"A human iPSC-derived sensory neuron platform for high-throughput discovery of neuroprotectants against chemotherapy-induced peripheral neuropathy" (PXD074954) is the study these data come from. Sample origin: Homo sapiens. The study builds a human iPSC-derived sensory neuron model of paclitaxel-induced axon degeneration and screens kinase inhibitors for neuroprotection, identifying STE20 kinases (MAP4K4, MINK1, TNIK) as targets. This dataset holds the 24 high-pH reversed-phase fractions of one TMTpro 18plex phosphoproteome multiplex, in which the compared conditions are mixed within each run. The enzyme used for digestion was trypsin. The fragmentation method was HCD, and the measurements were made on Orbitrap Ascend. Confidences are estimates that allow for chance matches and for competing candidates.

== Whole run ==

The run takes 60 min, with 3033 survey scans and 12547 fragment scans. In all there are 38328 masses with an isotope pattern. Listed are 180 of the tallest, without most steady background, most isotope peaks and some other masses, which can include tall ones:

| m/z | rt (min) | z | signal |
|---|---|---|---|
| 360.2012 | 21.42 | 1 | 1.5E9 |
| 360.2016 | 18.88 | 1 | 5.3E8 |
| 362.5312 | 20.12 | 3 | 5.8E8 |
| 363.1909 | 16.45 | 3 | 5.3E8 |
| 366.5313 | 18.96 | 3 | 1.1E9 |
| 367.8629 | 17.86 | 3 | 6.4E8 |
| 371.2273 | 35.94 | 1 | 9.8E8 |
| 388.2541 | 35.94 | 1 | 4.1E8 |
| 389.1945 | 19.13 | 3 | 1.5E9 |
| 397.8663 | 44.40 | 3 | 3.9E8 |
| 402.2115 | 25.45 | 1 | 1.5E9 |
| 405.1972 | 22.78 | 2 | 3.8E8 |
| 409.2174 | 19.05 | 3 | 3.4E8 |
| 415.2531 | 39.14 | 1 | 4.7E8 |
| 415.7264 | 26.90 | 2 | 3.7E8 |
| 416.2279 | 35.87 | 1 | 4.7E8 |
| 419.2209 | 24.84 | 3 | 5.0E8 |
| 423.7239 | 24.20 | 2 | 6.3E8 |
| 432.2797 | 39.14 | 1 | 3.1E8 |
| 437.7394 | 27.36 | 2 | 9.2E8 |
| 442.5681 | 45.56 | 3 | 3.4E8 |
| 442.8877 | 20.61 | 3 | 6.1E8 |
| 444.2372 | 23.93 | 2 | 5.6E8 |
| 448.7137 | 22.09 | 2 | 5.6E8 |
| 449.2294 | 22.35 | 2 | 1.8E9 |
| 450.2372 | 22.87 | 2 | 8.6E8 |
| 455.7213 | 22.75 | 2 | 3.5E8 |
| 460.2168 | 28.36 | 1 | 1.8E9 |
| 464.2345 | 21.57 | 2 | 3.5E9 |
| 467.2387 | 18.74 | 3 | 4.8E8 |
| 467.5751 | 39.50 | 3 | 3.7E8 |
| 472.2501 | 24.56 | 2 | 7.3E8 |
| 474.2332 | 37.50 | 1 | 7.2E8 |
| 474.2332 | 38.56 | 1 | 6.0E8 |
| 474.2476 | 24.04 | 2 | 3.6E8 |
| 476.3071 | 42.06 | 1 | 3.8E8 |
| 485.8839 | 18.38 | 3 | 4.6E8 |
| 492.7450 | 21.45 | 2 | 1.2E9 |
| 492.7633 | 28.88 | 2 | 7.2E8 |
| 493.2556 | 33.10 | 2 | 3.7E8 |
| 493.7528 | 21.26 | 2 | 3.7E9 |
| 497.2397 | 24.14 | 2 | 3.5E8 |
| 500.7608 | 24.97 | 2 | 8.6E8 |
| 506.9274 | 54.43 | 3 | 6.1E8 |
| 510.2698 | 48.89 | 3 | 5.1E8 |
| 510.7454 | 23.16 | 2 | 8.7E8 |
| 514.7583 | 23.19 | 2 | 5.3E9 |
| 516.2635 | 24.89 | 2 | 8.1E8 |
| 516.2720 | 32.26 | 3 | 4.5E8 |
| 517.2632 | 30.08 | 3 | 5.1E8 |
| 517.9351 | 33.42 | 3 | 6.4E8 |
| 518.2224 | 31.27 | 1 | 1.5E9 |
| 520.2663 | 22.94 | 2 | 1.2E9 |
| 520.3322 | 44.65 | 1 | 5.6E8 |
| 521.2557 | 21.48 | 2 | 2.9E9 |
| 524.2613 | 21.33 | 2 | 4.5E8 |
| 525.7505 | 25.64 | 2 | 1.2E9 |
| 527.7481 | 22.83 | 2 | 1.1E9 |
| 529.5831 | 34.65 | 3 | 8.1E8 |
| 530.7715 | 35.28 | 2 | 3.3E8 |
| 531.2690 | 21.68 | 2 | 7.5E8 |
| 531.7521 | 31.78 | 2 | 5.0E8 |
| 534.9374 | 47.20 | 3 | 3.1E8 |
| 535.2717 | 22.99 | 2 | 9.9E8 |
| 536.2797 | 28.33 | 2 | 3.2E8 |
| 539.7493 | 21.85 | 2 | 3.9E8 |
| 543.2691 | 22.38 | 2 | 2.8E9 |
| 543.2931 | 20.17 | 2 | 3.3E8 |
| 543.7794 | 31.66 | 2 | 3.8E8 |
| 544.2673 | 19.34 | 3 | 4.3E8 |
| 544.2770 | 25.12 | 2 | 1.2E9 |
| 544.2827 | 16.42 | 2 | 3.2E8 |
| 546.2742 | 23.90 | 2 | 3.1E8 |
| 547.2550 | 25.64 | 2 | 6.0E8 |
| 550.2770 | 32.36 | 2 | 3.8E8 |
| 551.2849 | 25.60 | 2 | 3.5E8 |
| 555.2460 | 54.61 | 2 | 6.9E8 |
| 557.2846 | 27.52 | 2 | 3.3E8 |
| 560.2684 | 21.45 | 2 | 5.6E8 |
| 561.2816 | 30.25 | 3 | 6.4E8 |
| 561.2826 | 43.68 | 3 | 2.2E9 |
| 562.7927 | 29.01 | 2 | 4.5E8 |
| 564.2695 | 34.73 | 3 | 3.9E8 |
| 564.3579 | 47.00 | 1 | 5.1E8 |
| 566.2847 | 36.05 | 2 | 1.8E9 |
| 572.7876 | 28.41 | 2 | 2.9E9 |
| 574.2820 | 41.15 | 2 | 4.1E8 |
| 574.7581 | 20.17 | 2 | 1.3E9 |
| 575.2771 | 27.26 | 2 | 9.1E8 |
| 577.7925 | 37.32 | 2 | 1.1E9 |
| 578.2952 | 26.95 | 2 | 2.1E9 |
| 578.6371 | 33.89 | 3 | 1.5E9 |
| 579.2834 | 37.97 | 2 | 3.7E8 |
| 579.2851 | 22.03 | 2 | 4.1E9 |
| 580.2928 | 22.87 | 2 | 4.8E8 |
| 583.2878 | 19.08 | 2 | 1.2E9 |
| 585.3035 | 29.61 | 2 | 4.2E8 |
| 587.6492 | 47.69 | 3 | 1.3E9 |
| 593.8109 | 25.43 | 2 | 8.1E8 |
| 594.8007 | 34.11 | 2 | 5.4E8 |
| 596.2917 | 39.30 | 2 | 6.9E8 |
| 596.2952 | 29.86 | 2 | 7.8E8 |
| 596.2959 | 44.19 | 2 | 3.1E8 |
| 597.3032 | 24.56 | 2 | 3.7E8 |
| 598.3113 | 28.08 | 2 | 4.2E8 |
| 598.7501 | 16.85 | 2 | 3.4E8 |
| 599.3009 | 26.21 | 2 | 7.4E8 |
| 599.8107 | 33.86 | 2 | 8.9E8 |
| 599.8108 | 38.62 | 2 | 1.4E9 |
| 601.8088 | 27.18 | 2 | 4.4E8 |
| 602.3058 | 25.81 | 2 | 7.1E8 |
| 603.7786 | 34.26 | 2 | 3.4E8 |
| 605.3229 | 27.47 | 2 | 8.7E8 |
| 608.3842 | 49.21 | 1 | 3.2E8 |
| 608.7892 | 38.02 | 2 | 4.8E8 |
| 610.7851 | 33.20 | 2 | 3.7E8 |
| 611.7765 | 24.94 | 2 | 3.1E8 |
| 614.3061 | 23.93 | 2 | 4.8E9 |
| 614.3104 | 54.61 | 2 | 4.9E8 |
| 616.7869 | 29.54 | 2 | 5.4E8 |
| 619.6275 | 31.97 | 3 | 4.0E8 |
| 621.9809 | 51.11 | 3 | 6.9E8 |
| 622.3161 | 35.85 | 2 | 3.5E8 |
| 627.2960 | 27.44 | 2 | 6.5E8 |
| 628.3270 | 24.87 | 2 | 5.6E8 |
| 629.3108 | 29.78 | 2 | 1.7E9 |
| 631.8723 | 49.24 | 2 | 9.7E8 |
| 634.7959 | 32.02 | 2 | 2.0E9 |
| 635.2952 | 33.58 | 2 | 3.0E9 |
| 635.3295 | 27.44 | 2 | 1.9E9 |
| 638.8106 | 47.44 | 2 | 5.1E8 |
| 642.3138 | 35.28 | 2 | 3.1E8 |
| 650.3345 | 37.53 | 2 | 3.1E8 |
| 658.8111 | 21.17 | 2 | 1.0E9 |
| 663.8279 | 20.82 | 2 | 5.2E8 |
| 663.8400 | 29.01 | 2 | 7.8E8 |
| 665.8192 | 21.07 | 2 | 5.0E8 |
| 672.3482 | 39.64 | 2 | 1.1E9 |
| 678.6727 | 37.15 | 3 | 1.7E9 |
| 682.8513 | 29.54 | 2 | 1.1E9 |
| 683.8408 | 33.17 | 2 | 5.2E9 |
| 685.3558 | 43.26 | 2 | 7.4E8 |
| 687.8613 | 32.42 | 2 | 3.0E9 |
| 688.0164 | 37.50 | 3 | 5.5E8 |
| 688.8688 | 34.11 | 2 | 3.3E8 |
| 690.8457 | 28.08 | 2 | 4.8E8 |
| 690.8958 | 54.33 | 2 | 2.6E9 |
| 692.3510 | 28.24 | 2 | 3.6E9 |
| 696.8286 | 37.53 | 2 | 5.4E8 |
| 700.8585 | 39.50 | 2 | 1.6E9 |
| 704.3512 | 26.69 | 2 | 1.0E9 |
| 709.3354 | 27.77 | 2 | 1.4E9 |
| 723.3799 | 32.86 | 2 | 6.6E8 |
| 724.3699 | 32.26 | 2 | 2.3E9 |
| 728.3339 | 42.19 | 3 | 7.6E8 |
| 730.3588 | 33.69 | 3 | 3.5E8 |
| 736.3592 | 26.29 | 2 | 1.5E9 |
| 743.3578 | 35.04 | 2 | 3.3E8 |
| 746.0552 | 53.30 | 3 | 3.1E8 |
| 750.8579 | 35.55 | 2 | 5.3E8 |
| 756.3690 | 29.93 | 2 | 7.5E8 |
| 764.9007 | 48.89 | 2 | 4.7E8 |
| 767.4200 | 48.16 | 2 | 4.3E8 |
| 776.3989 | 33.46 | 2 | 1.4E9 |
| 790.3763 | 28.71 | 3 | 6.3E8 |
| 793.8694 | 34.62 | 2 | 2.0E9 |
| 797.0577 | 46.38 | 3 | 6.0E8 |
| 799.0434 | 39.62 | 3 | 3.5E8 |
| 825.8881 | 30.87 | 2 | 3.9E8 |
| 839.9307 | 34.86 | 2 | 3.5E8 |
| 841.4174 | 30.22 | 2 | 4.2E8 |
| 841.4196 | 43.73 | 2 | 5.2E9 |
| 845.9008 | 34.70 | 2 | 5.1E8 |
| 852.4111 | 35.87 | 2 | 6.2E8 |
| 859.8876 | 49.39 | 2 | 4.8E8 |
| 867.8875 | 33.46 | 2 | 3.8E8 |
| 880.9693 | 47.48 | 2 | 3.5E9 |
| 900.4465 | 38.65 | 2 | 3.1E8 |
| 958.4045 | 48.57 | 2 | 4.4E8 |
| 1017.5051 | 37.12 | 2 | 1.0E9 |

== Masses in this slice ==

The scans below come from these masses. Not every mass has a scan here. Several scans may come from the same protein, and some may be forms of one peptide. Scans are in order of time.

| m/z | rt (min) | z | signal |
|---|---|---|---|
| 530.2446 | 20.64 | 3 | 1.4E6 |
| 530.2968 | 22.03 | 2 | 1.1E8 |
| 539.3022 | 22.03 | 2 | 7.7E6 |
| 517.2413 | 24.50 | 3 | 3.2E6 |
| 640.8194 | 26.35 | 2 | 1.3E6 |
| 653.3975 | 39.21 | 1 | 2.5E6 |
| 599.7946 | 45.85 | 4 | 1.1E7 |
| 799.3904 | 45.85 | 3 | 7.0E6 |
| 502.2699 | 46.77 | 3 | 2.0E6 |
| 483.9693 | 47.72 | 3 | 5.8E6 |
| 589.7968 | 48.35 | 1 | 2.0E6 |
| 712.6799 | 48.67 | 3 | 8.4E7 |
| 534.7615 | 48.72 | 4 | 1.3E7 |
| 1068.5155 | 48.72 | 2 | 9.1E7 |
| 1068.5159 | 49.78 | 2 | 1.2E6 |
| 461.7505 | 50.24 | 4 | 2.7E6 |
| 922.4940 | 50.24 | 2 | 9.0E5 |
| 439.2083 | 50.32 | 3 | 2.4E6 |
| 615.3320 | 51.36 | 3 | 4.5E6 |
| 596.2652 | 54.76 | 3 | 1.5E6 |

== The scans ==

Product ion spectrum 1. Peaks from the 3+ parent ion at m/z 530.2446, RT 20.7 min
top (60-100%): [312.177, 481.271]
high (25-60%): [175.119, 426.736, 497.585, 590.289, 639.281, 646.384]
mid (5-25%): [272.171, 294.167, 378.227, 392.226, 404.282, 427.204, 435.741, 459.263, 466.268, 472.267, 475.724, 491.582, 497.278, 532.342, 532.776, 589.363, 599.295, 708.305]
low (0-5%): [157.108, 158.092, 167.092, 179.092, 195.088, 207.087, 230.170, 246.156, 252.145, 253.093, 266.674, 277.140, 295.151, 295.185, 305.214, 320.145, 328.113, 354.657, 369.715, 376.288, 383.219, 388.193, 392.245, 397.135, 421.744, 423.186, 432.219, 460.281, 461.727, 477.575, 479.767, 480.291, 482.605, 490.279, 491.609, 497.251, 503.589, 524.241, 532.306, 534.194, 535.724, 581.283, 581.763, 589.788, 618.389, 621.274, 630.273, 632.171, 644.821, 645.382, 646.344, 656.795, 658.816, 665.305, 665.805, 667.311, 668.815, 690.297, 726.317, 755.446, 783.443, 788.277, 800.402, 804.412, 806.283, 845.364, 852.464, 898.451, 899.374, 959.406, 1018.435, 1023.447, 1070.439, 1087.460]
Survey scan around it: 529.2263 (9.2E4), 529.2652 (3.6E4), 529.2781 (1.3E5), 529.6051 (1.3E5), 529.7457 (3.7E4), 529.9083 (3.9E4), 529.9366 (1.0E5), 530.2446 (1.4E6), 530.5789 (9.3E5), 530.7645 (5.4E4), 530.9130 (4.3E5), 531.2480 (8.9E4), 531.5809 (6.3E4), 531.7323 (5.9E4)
Top candidate: (tmtpro)-VQGGHS(ph)PDDHR [0.99]
What each peak is:
ion	m/z
y1	175.119
y2	312.177
y3	427.204
y5	639.281
y5++	320.145
y6	806.283
b1	404.282
b2	532.342
b3	589.363
b4	646.384
b5	783.443
b5++	392.226
b6++	475.724
b8++	581.763
y1-H2O	157.108
y1-NH3	158.092
y2-H2O	294.167
y2-NH3	295.151
y5-H2O	621.274
y6-H3PO4	708.305
y6-H2O	788.277
y6-H3PO4++	354.657
y7-H3PO4	845.364
y7-H3PO4++	423.186
y9-H3PO4	959.406
y10-H3PO4	1087.460
b5-H2O++	383.219
b6-H3PO4	852.464
b6-H3PO4++	426.736
b8-H3PO4++	532.776
b9-H3PO4++	590.289
b9-H2O++	630.273
b10-H3PO4++	658.816
a1	376.288
a4	618.389
a5	755.446
p-H3PO4+++	497.585
int GH-CO	167.092
int GH	195.088
int DH	253.093
int PDD	328.113
tag ion	305.214

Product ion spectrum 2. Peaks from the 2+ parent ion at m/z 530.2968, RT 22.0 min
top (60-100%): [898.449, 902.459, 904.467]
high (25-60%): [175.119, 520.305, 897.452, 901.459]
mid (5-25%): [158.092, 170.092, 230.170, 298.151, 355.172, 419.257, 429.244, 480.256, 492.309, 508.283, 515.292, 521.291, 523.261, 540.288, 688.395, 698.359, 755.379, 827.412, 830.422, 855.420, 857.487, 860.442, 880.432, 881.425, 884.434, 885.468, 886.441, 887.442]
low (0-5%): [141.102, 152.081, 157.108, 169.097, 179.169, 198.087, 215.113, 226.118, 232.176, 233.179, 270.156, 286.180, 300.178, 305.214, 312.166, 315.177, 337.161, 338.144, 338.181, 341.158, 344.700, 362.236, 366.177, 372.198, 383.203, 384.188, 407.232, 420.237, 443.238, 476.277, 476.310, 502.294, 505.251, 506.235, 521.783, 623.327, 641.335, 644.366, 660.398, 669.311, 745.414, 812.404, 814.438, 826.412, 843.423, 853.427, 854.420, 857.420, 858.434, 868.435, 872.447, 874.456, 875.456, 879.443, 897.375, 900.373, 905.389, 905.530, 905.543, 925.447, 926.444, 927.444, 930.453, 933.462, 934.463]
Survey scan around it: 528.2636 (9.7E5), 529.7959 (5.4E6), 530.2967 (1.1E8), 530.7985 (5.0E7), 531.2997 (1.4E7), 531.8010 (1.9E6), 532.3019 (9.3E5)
Top candidate: (tmtpro)-GGTPAGS(-h2o)AR [0.90]
What each peak is:
ion	m/z
y1	175.119
y3	315.177
y4	372.198
y5	443.238
y6	540.288
y7	641.335
y8	698.359
b1	362.236
b2	419.257
b3	520.305
b5	688.395
b6	745.414
b7	814.438
b8	885.468
y1-H2O	157.108
y1-NH3	158.092
y3-NH3	298.151
y4-NH3	355.172
y6-NH3	523.261
y7-H2O	623.327
y7-H2O++	312.166
b3-H2O	502.294
a3	492.309
a5	660.398
p-H2O++	521.291
p-NH3++	521.783
int AGS(-h2o)	198.087
int PAG	226.118
int PAGS(-h2o)A	366.177
tag ion	305.214

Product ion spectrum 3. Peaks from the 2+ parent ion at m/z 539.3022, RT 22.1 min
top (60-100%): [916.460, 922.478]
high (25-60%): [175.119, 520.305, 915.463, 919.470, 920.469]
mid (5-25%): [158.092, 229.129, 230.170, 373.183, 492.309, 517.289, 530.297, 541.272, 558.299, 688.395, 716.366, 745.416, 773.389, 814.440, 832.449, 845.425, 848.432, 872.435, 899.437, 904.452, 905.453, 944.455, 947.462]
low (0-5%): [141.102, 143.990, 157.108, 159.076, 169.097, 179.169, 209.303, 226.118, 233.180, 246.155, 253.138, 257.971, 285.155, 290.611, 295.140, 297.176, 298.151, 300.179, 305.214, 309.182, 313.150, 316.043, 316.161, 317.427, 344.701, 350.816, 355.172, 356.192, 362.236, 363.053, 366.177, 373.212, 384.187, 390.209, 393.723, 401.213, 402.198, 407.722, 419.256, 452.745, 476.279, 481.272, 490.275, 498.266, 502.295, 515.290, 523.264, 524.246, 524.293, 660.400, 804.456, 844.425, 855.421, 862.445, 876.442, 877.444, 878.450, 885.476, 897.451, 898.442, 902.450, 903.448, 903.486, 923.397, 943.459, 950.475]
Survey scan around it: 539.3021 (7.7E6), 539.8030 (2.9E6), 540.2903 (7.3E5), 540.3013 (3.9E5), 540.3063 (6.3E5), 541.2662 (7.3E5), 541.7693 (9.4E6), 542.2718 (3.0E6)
Relative to scan 2, the neutral mass is about 18.01 Da heavier. Shared peaks include scan 2's b1, b2, b3, b5, b6 and y1. Shifted by that mass: that scan's b7 to 832.449, b8 to 903.486, y4 to 390.209, y6 to 558.299, y8 to 716.366.
Top candidate: (tmtpro)-GGTPAGSAR [0.99]
What each peak is:
ion	m/z
y1	175.119
y2	246.155
y4	390.209
y6	558.299
y8	716.366
b1	362.236
b2	419.256
b3	520.305
b5	688.395
b6	745.416
b7	832.449
b8	903.486
y1-H2O	157.108
y1-NH3	158.092
y2-NH3	229.129
y3-NH3	316.161
y4-NH3	373.183
y6-NH3	541.272
b3-H2O	502.295
b7-H2O	814.440
b8-H2O	885.476
a3	492.309
a5	660.400
a7	804.456
p-H2O++	530.297
int PAG	226.118
int PAGS	313.150
int PAGSA	384.187
tag ion	305.214

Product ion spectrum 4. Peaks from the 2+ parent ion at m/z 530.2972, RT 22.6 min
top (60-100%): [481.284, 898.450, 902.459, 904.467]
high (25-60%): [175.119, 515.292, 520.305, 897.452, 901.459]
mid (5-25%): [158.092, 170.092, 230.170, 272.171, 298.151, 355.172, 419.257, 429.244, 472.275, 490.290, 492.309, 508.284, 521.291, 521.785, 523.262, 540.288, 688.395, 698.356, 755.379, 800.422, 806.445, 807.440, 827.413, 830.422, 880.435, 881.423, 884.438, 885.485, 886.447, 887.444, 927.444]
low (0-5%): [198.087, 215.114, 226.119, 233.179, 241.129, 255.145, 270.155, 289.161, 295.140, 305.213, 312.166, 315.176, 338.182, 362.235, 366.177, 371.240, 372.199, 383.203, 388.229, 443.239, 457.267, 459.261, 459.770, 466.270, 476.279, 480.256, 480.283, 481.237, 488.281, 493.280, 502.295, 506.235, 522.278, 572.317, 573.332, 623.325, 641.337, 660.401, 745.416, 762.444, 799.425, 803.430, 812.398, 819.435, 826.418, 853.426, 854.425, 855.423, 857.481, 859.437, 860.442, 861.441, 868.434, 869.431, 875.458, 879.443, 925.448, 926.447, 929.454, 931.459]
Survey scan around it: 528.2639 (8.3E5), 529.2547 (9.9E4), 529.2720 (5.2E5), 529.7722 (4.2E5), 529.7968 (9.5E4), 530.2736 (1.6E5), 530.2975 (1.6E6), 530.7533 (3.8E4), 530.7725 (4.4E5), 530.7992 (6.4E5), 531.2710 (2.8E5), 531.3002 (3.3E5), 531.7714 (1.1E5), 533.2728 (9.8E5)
Same precursor as scan 2. Recurring here: that scan's b6, y1, y3, y4, y5, y6, y7 and y8.
Top candidate: (tmtpro)-GGTPAGS(-h2o)AR [0.90]
What each peak is:
ion	m/z
y1	175.119
y3	315.176
y4	372.199
y5	443.239
y6	540.288
y7	641.337
y8	698.356
b1	362.235
b2	419.257
b3	520.305
b5	688.395
b6	745.416
y1-NH3	158.092
y3-NH3	298.151
y4-NH3	355.172
y6-H2O	522.278
y6-NH3	523.262
y7-H2O	623.325
y7-H2O++	312.166
b3-H2O	502.295
a3	492.309
a5	660.401
p-H2O++	521.291
p-NH3++	521.785
int AGS(-h2o)	198.087
int PAG	226.119
int PAGS(-h2o)	295.140
int PAGS(-h2o)A	366.177
tag ion	305.213

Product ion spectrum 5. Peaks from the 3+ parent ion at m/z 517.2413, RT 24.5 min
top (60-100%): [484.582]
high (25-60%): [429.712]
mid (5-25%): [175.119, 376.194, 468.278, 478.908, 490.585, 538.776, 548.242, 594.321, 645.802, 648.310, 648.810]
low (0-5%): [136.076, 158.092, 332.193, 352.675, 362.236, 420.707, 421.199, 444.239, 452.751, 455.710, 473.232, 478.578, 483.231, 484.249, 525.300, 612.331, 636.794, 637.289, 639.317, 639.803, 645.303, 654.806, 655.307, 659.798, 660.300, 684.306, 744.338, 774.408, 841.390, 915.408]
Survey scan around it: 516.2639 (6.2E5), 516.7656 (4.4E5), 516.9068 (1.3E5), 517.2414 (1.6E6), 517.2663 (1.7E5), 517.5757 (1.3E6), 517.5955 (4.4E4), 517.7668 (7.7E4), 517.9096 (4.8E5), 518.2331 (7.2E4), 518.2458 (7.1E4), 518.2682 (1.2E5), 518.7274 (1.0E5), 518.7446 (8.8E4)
Top candidate: (tmtpro)-GYS(ph)PGRGDSNR [0.99]
What each peak is:
ion	m/z
y1	175.119
y3	376.194
y5	548.242
y6++	352.675
y8++	429.712
b1	362.236
b2	525.300
y1-NH3	158.092
y7-NH3	744.338
y8-NH3	841.390
y8-H2O++	420.707
y8-NH3++	421.199
b3-H3PO4	594.321
b6-H3PO4++	452.751
b8-H3PO4++	538.776
b10-H3PO4++	639.317
p-H3PO4+++	484.582
int PGRGD	483.231
Imm-Y	136.076

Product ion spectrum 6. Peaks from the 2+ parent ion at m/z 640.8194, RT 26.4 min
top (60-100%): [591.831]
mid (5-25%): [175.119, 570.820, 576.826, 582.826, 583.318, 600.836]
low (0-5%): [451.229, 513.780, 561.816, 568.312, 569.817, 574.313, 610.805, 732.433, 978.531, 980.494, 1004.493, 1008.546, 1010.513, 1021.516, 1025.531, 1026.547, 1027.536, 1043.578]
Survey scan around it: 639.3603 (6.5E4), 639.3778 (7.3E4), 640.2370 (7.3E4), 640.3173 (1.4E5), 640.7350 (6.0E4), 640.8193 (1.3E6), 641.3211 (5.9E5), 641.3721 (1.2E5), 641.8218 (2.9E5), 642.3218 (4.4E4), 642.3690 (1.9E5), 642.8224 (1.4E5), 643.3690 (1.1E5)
Top candidate: (tmtpro)-RTS(ph)TFER [0.35]; alternatively (tmtpro)-RT(ph)STFER [0.30]; alternatively (tmtpro)-RTST(ph)FER [0.25]
What each peak is (first sequence):
ion	m/z
y1	175.119
y3	451.229
b4-H3PO4	732.433
b6-H3PO4	1008.546
p-H3PO4++	591.831

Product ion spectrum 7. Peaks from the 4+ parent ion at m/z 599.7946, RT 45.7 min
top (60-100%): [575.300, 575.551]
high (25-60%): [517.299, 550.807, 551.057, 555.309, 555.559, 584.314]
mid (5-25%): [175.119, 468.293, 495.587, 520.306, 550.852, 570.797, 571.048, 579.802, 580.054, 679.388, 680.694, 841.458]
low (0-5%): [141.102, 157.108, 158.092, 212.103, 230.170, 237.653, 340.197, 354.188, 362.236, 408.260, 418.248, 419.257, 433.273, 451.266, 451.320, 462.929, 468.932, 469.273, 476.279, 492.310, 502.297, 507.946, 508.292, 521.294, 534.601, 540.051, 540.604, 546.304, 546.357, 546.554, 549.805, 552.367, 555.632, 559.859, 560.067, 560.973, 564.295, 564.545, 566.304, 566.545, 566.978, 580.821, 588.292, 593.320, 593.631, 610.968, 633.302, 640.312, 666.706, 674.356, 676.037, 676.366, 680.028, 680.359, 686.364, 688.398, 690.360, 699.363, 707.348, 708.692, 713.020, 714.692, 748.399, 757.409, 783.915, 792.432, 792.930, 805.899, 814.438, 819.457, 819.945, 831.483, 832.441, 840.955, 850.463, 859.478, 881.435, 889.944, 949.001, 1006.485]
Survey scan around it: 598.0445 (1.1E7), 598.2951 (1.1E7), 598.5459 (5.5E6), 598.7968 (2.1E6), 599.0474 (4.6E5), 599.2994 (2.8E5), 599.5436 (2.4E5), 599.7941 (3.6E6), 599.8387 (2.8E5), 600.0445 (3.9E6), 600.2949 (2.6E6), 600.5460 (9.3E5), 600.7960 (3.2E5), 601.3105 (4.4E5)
Compared with scan 3, the neutral mass is about 1318.56 Da heavier. Recurring here: that scan's b1, b2, b3, b5 and y1.
Top candidate: (tmtpro)-GGTPAGS(ph)ARGS(ph)PTRPNPPVR [0.95]
What each peak is:
ion	m/z
y1	175.119
y4	468.293
y6	679.388
y6++	340.197
y7++	418.248
y9++	517.299
y13+++	495.587
b1	362.236
b2	419.257
b3	520.306
b5	688.398
y1-H2O	157.108
y1-NH3	158.092
y4-NH3	451.266
y9-H2O++	508.292
y15-H3PO4++	805.899
y17-H3PO4++	889.944
b3-H2O	502.297
b7-H3PO4	814.438
b9-H3PO4++	521.294
b10-H3PO4++	549.805
b11-H3PO4++	633.302
a3	492.310
p-H3PO4++++	575.300
int PTRPN	566.304
p-H3PO4++++ M+1	575.551

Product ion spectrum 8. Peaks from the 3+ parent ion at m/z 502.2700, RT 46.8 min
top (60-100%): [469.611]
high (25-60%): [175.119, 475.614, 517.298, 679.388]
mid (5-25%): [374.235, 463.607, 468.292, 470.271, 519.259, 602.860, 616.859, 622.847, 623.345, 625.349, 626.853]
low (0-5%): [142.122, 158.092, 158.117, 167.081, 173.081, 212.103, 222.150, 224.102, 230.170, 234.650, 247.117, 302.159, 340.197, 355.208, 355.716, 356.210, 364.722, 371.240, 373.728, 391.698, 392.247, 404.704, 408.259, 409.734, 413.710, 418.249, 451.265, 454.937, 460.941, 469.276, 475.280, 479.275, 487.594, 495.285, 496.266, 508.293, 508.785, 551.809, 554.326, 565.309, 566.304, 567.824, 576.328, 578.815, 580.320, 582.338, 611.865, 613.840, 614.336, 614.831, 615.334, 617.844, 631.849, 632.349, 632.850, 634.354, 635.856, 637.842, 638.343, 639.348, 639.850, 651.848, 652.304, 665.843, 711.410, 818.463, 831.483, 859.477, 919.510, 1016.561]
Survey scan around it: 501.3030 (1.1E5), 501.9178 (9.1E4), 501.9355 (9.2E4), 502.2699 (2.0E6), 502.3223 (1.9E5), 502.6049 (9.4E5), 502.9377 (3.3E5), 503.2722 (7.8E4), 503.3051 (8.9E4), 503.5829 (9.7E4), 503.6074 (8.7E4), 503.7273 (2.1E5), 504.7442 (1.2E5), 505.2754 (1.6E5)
Relative to scan 7, the neutral mass is about 891.36 Da lighter. The peaks in common include that scan's y1, y4, y6, y6++, y7++ and y9++.
Top candidate: (tmtpro)-S(ph)PTRPNPPVR [0.99]
What each peak is:
ion	m/z
y1	175.119
y3	371.240
y4	468.292
y4++	234.650
y5	582.338
y6	679.388
y6++	340.197
y7++	418.249
y9++	517.298
b4++	413.710
b6++	519.259
b9++	665.843
y1-NH3	158.092
y4-NH3	451.265
y5-NH3	565.309
y7-NH3	818.463
y7-NH3++	409.734
y8-NH3	919.510
y9-NH3	1016.561
y9-H2O++	508.293
y9-NH3++	508.785
b3-H2O	652.304
b4-H3PO4++	364.722
b4-H2O++	404.704
b6-H3PO4++	470.271
b9-H3PO4++	616.859
p-H3PO4+++	469.611
p-H2O+++	496.266
int PN	212.103
int PTR	355.208
int PTRPN	566.304

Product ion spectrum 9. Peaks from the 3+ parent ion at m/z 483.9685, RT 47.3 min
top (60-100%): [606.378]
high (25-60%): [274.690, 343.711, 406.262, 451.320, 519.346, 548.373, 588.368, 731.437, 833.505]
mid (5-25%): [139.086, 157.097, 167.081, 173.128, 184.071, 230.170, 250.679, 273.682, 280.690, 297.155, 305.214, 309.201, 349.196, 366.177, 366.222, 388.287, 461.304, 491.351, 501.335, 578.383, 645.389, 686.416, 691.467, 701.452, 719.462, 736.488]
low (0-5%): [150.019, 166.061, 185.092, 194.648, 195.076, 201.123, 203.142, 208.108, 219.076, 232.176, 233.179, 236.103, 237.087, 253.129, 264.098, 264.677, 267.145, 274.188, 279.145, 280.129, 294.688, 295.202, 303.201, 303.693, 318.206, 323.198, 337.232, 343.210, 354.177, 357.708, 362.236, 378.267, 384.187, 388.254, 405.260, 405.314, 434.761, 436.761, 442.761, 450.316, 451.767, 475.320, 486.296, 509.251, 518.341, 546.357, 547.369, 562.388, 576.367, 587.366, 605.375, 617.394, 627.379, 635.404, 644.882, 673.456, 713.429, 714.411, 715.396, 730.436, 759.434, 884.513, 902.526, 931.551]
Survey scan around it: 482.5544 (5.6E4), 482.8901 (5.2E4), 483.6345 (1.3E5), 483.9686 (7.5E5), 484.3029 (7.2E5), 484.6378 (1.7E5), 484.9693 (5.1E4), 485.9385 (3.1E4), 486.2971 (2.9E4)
Top candidate: (tmtpro)-GLAALDGPK(tmtpro) [0.95]
What each peak is:
ion	m/z
y1	451.320
y2	548.373
y2++	274.690
y3++	303.201
y5	833.505
b1	362.236
b2	475.320
b3	546.357
b4	617.394
b7	902.526
y3-NH3	588.368
y3-NH3++	294.688
b7-H2O	884.513
tag ion	305.214

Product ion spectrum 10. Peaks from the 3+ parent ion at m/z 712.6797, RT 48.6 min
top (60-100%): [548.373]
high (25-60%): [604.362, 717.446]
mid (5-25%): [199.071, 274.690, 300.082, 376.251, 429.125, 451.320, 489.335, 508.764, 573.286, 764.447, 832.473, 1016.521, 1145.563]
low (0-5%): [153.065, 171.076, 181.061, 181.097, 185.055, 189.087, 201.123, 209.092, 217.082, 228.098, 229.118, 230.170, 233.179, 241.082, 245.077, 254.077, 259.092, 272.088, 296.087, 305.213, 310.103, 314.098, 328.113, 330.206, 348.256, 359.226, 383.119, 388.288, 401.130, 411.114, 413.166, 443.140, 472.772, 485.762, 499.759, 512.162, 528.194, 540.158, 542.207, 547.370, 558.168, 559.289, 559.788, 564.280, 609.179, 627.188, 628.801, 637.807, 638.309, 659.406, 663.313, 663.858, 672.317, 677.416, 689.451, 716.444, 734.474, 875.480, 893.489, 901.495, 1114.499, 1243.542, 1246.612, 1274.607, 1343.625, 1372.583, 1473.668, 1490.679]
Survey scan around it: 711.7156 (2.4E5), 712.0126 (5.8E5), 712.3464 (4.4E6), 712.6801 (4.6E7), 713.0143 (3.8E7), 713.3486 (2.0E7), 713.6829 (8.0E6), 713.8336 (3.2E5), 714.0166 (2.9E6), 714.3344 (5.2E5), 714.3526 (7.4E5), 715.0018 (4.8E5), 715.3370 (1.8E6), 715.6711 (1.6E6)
Top candidate: (tmtpro)-ALDIDS(ph)DEESEPK(tmtpro) [0.99]
What each peak is:
ion	m/z
y1	451.320
y2	548.373
y2++	274.690
y3	677.416
y4	764.447
y5	893.489
b1	376.251
b2	489.335
b3	604.362
b4	717.446
b5	832.473
b7	1114.499
b8	1243.542
b9	1372.583
y3-H2O	659.406
y3-H2O++	330.206
y5-H2O	875.480
b6-H3PO4	901.495
b7-H3PO4	1016.521
b8-H3PO4	1145.563
b9-H3PO4	1274.607
b11-H3PO4	1490.679
a1	348.256
a4	689.451
int ES-CO	189.087
int ES-H2O	199.071
int LD-CO	201.123
int ES	217.082
int LD	229.118
int EE-H2O	241.082
int DE	245.077
int EE	259.092
tag ion	305.213

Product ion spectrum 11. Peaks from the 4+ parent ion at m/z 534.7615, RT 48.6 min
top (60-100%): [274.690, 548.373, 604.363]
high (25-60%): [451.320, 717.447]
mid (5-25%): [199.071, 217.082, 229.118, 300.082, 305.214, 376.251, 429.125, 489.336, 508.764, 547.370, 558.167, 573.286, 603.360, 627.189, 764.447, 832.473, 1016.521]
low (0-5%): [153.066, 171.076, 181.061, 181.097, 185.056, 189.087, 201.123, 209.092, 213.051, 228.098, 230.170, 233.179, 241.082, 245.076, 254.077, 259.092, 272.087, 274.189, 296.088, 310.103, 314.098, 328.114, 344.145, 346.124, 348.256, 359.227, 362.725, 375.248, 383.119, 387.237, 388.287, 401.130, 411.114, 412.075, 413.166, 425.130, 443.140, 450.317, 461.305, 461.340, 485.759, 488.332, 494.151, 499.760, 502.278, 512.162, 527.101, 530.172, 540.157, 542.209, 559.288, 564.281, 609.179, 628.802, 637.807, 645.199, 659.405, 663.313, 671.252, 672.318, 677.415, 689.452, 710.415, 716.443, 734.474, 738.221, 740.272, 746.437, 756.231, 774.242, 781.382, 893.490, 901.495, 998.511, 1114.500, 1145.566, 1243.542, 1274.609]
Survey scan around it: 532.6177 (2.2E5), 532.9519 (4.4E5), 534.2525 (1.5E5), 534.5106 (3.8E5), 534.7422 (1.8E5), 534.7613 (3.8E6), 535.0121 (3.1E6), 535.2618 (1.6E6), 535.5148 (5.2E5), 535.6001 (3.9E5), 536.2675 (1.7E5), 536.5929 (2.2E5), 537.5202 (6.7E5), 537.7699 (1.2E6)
The same neutral mass as scan 10, in a different charge state and at about the same time. The peaks in common include scan 10's b7, b8, y1, y2, y2++, y3, y4 and y5.
Top candidate: (tmtpro)-ALDIDS(ph)DEESEPK(tmtpro) [0.99]
What each peak is:
ion	m/z
y1	451.320
y2	548.373
y2++	274.690
y3	677.415
y4	764.447
y5	893.490
b1	376.251
b2	489.336
b3	604.363
b4	717.447
b5	832.473
b7	1114.500
b8	1243.542
y3-H2O	659.405
y4-H2O	746.437
b6-H3PO4	901.495
b7-H3PO4	1016.521
b8-H3PO4	1145.566
b9-H3PO4	1274.609
a1	348.256
a2	461.340
a4	689.452
int ES-CO	189.087
int ES-H2O	199.071
int LD-CO	201.123
int ES	217.082
int LD	229.118
int EE-H2O	241.082
int DE	245.076
int EE	259.092
int EES-H2O	328.114
int DID	344.145
int EES	346.124
int S(ph)DE	412.075
int DS(ph)DE	527.101
tag ion	305.214

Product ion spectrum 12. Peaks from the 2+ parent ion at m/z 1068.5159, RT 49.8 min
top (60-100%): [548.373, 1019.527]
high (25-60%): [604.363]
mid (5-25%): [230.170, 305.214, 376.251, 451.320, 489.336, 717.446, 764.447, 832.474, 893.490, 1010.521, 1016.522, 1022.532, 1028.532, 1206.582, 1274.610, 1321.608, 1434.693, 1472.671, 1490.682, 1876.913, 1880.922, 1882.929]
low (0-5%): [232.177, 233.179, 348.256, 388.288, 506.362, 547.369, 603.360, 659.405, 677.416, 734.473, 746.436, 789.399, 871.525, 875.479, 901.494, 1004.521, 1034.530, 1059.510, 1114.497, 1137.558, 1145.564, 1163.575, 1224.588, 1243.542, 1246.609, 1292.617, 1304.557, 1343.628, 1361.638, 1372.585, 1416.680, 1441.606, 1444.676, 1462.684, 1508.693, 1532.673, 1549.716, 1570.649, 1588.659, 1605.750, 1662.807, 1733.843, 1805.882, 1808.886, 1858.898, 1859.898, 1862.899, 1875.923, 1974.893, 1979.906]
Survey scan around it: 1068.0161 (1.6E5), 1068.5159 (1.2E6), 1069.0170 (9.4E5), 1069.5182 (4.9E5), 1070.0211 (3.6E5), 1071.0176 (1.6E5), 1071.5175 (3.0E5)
The same neutral mass as scan 10, in a different charge state. Shared peaks include that scan's b7, b8, b9, y1, y2, y3, y4 and y5.
Top candidate: (tmtpro)-ALDIDS(ph)DEESEPK(tmtpro) [0.99]
What each peak is:
ion	m/z
y1	451.320
y2	548.373
y3	677.416
y4	764.447
y5	893.490
y6	1022.532
y7	1137.558
y8	1304.557
y10	1532.673
b1	376.251
b2	489.336
b3	604.363
b4	717.446
b5	832.474
b7	1114.497
b8	1243.542
b9	1372.585
b11	1588.659
y3-H2O	659.405
y4-H2O	746.436
y5-H2O	875.479
y6-H2O	1004.521
y8-H3PO4	1206.582
y9-H3PO4	1321.608
y10-H3PO4	1434.693
y11-H3PO4	1549.716
y12-H3PO4	1662.807
b6-H3PO4	901.494
b7-H3PO4	1016.522
b8-H3PO4	1145.564
b9-H3PO4	1274.610
b10-H3PO4	1361.638
b10-H2O	1441.606
b11-H3PO4	1490.682
b11-H2O	1570.649
a1	348.256
p-H3PO4++	1019.527
p-H2O++	1059.510
tag ion	305.214

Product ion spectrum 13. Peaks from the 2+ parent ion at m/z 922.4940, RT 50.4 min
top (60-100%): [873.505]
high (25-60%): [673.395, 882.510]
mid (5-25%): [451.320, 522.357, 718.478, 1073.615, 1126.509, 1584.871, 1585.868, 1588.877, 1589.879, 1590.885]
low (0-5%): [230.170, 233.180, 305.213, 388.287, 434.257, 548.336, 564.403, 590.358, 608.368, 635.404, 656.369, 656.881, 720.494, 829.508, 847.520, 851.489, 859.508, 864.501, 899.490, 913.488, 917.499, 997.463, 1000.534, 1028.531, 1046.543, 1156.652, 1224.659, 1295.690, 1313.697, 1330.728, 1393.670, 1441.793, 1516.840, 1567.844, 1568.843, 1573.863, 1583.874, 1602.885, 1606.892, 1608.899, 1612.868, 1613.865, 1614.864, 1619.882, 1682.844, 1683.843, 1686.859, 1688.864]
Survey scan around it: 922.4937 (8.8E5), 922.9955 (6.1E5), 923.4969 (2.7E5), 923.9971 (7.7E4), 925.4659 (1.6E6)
Top candidate: (tmtpro)-ERT(ph)PEEPVAK(tmtpro) [0.99]
What each peak is:
ion	m/z
y1	451.320
y2	522.357
y4	718.478
y5	847.520
y7	1073.615
b1	434.257
b2	590.358
b5	997.463
b6	1126.509
b9	1393.670
y5-H2O	829.508
y8-H3PO4	1156.652
y9-H3PO4++	656.881
b3-H3PO4	673.395
b5-H3PO4	899.490
b6-H3PO4	1028.531
b8-H3PO4	1224.659
b9-H3PO4	1295.690
p-H3PO4++	873.505
p-H2O++	913.488
tag ion	305.213

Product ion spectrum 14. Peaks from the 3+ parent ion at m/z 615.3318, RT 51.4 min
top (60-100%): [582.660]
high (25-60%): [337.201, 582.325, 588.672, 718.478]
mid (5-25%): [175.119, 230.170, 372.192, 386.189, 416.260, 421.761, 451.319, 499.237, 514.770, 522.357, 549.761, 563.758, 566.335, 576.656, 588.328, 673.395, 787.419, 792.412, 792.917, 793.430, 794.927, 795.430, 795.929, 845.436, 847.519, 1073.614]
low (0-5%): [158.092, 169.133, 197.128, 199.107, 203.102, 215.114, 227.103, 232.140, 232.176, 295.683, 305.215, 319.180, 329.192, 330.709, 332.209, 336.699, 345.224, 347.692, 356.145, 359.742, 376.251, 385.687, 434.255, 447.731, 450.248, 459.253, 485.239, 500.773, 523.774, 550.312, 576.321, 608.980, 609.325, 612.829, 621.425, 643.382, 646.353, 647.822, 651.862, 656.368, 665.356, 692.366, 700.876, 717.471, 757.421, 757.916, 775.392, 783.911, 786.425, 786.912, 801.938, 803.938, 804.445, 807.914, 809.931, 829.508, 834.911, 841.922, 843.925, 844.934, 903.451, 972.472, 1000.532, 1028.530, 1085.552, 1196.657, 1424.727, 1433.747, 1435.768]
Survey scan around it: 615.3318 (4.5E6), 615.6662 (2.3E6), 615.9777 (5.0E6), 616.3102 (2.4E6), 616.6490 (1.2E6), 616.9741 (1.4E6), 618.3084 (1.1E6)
The same neutral mass as scan 13, at another charge. The peaks in common include that scan's b1, y1, y2, y4, y5 and y7.
Top candidate: (tmtpro)-ERT(ph)PEEPVAK(tmtpro) [0.99]
What each peak is:
ion	m/z
y1	451.319
y2	522.357
y3	621.425
y4	718.478
y4++	359.742
y5	847.519
y7	1073.614
b1	434.255
b2++	295.683
b3++	386.189
b5++	499.237
b6++	563.758
y5-H2O	829.508
b3-H3PO4	673.395
b3-H3PO4++	337.201
b5-H3PO4++	450.248
b6-H3PO4	1028.530
b6-H3PO4++	514.770
b8-H3PO4++	612.829
p-H2O+++	609.325
int PEE	356.145
tag ion	305.215

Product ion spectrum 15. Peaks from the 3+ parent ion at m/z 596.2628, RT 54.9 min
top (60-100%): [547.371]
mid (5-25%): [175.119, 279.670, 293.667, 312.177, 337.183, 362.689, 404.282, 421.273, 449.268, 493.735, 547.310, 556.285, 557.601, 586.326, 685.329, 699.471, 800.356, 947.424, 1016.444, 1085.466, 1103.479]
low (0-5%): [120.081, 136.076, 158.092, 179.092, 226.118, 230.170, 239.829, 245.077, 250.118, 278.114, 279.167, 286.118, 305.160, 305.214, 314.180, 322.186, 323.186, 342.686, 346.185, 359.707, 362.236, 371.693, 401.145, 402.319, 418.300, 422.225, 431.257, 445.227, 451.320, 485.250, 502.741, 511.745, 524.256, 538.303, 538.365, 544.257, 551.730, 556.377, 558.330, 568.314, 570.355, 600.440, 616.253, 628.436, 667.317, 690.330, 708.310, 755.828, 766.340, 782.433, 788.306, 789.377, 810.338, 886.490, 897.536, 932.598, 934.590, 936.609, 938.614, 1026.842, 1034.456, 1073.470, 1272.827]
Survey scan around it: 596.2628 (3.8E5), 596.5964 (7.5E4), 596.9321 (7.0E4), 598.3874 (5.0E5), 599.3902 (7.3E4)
Top candidate: (tmtpro)-GSHSS(ph)FDEAYFR [0.85]; alternatively (tmtpro)-GSHS(ph)SFDEAYFR [0.10]
What each peak is (first sequence):
ion	m/z
y1	175.119
y2	322.186
y3	485.250
y4	556.285
y5	685.329
y6	800.356
y7	947.424
b1	362.236
b2	449.268
b3	586.326
b3++	293.667
b4++	337.183
b7++	551.730
b8++	616.253
y1-NH3	158.092
y2-NH3	305.160
y5-H2O	667.317
y8-H3PO4	1016.444
y9-H3PO4	1103.479
b2-H2O	431.257
b3-H2O	568.314
b5-H3PO4++	371.693
b6-H3PO4++	445.227
b7-H3PO4++	502.741
a2	421.273
a3	558.330
Imm-F	120.081
Imm-Y	136.076
tag ion	305.214

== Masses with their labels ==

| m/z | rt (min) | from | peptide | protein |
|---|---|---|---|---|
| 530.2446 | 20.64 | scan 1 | (tmtpro)-VQGGHS(ph)PDDHR | BCLAF3 |
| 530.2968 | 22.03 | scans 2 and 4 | (tmtpro)-GGTPAGS(-h2o)AR | DPYSL3 (or a close relative) |
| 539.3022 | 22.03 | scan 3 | (tmtpro)-GGTPAGSAR | DPYSL3 (or a close relative) |
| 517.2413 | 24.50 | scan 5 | (tmtpro)-GYS(ph)PGRGDSNR | BCLAF3 |
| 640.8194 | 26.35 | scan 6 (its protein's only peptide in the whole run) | (tmtpro)-RTS(ph)TFER (site uncertain) | EPB41L4B (rests on one peptide) |
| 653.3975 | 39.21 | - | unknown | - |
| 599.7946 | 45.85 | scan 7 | (tmtpro)-GGTPAGS(ph)ARGS(ph)PTRPNPPVR | DPYSL3 (or a close relative) |
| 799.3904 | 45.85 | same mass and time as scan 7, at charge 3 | (tmtpro)-GGTPAGS(ph)ARGS(ph)PTRPNPPVR | DPYSL3 (or a close relative) |
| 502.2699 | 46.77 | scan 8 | (tmtpro)-S(ph)PTRPNPPVR | DPYSL3 (or a close relative) |
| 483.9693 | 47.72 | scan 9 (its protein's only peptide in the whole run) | (tmtpro)-GLAALDGPK(tmtpro) | CYP4X1 (rests on one peptide) |
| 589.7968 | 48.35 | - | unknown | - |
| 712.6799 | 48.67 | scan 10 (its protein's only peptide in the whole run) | (tmtpro)-ALDIDS(ph)DEESEPK(tmtpro) | ARHGEF26 (rests on one peptide) |
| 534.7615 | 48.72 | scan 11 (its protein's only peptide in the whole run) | (tmtpro)-ALDIDS(ph)DEESEPK(tmtpro) | ARHGEF26 (rests on one peptide) |
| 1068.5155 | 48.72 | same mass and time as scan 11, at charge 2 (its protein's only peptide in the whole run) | (tmtpro)-ALDIDS(ph)DEESEPK(tmtpro) | ARHGEF26 (rests on one peptide) |
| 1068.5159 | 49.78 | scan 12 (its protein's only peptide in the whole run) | (tmtpro)-ALDIDS(ph)DEESEPK(tmtpro) | ARHGEF26 (rests on one peptide) |
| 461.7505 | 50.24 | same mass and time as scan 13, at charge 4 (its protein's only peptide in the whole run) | (tmtpro)-ERT(ph)PEEPVAK(tmtpro) | ZNF512B (rests on one peptide) |
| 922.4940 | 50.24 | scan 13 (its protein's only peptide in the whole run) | (tmtpro)-ERT(ph)PEEPVAK(tmtpro) | ZNF512B (rests on one peptide) |
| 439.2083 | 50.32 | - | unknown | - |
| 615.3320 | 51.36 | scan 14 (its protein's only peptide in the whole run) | (tmtpro)-ERT(ph)PEEPVAK(tmtpro) | ZNF512B (rests on one peptide) |
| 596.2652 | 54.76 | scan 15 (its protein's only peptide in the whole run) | (tmtpro)-GSHSS(ph)FDEAYFR (site uncertain) | ANKFN1 (rests on one peptide) |

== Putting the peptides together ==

- Scans 1 and 5: 2 peptides of BCLAF1 and THRAP3 family member 3 (BCLAF3, A2AJT9). These scans cover residues 98-108 and 134-144 of its 711 residues.
- Scans 2, 3, 4, 7 and 8: 3 peptides of Isoform LCRMP-4 of Dihydropyrimidinase-related protein 3 (DPYSL3, Q14195-2). These scans cover residues 626-645 of its 684 residues. Each could also come from a close relative.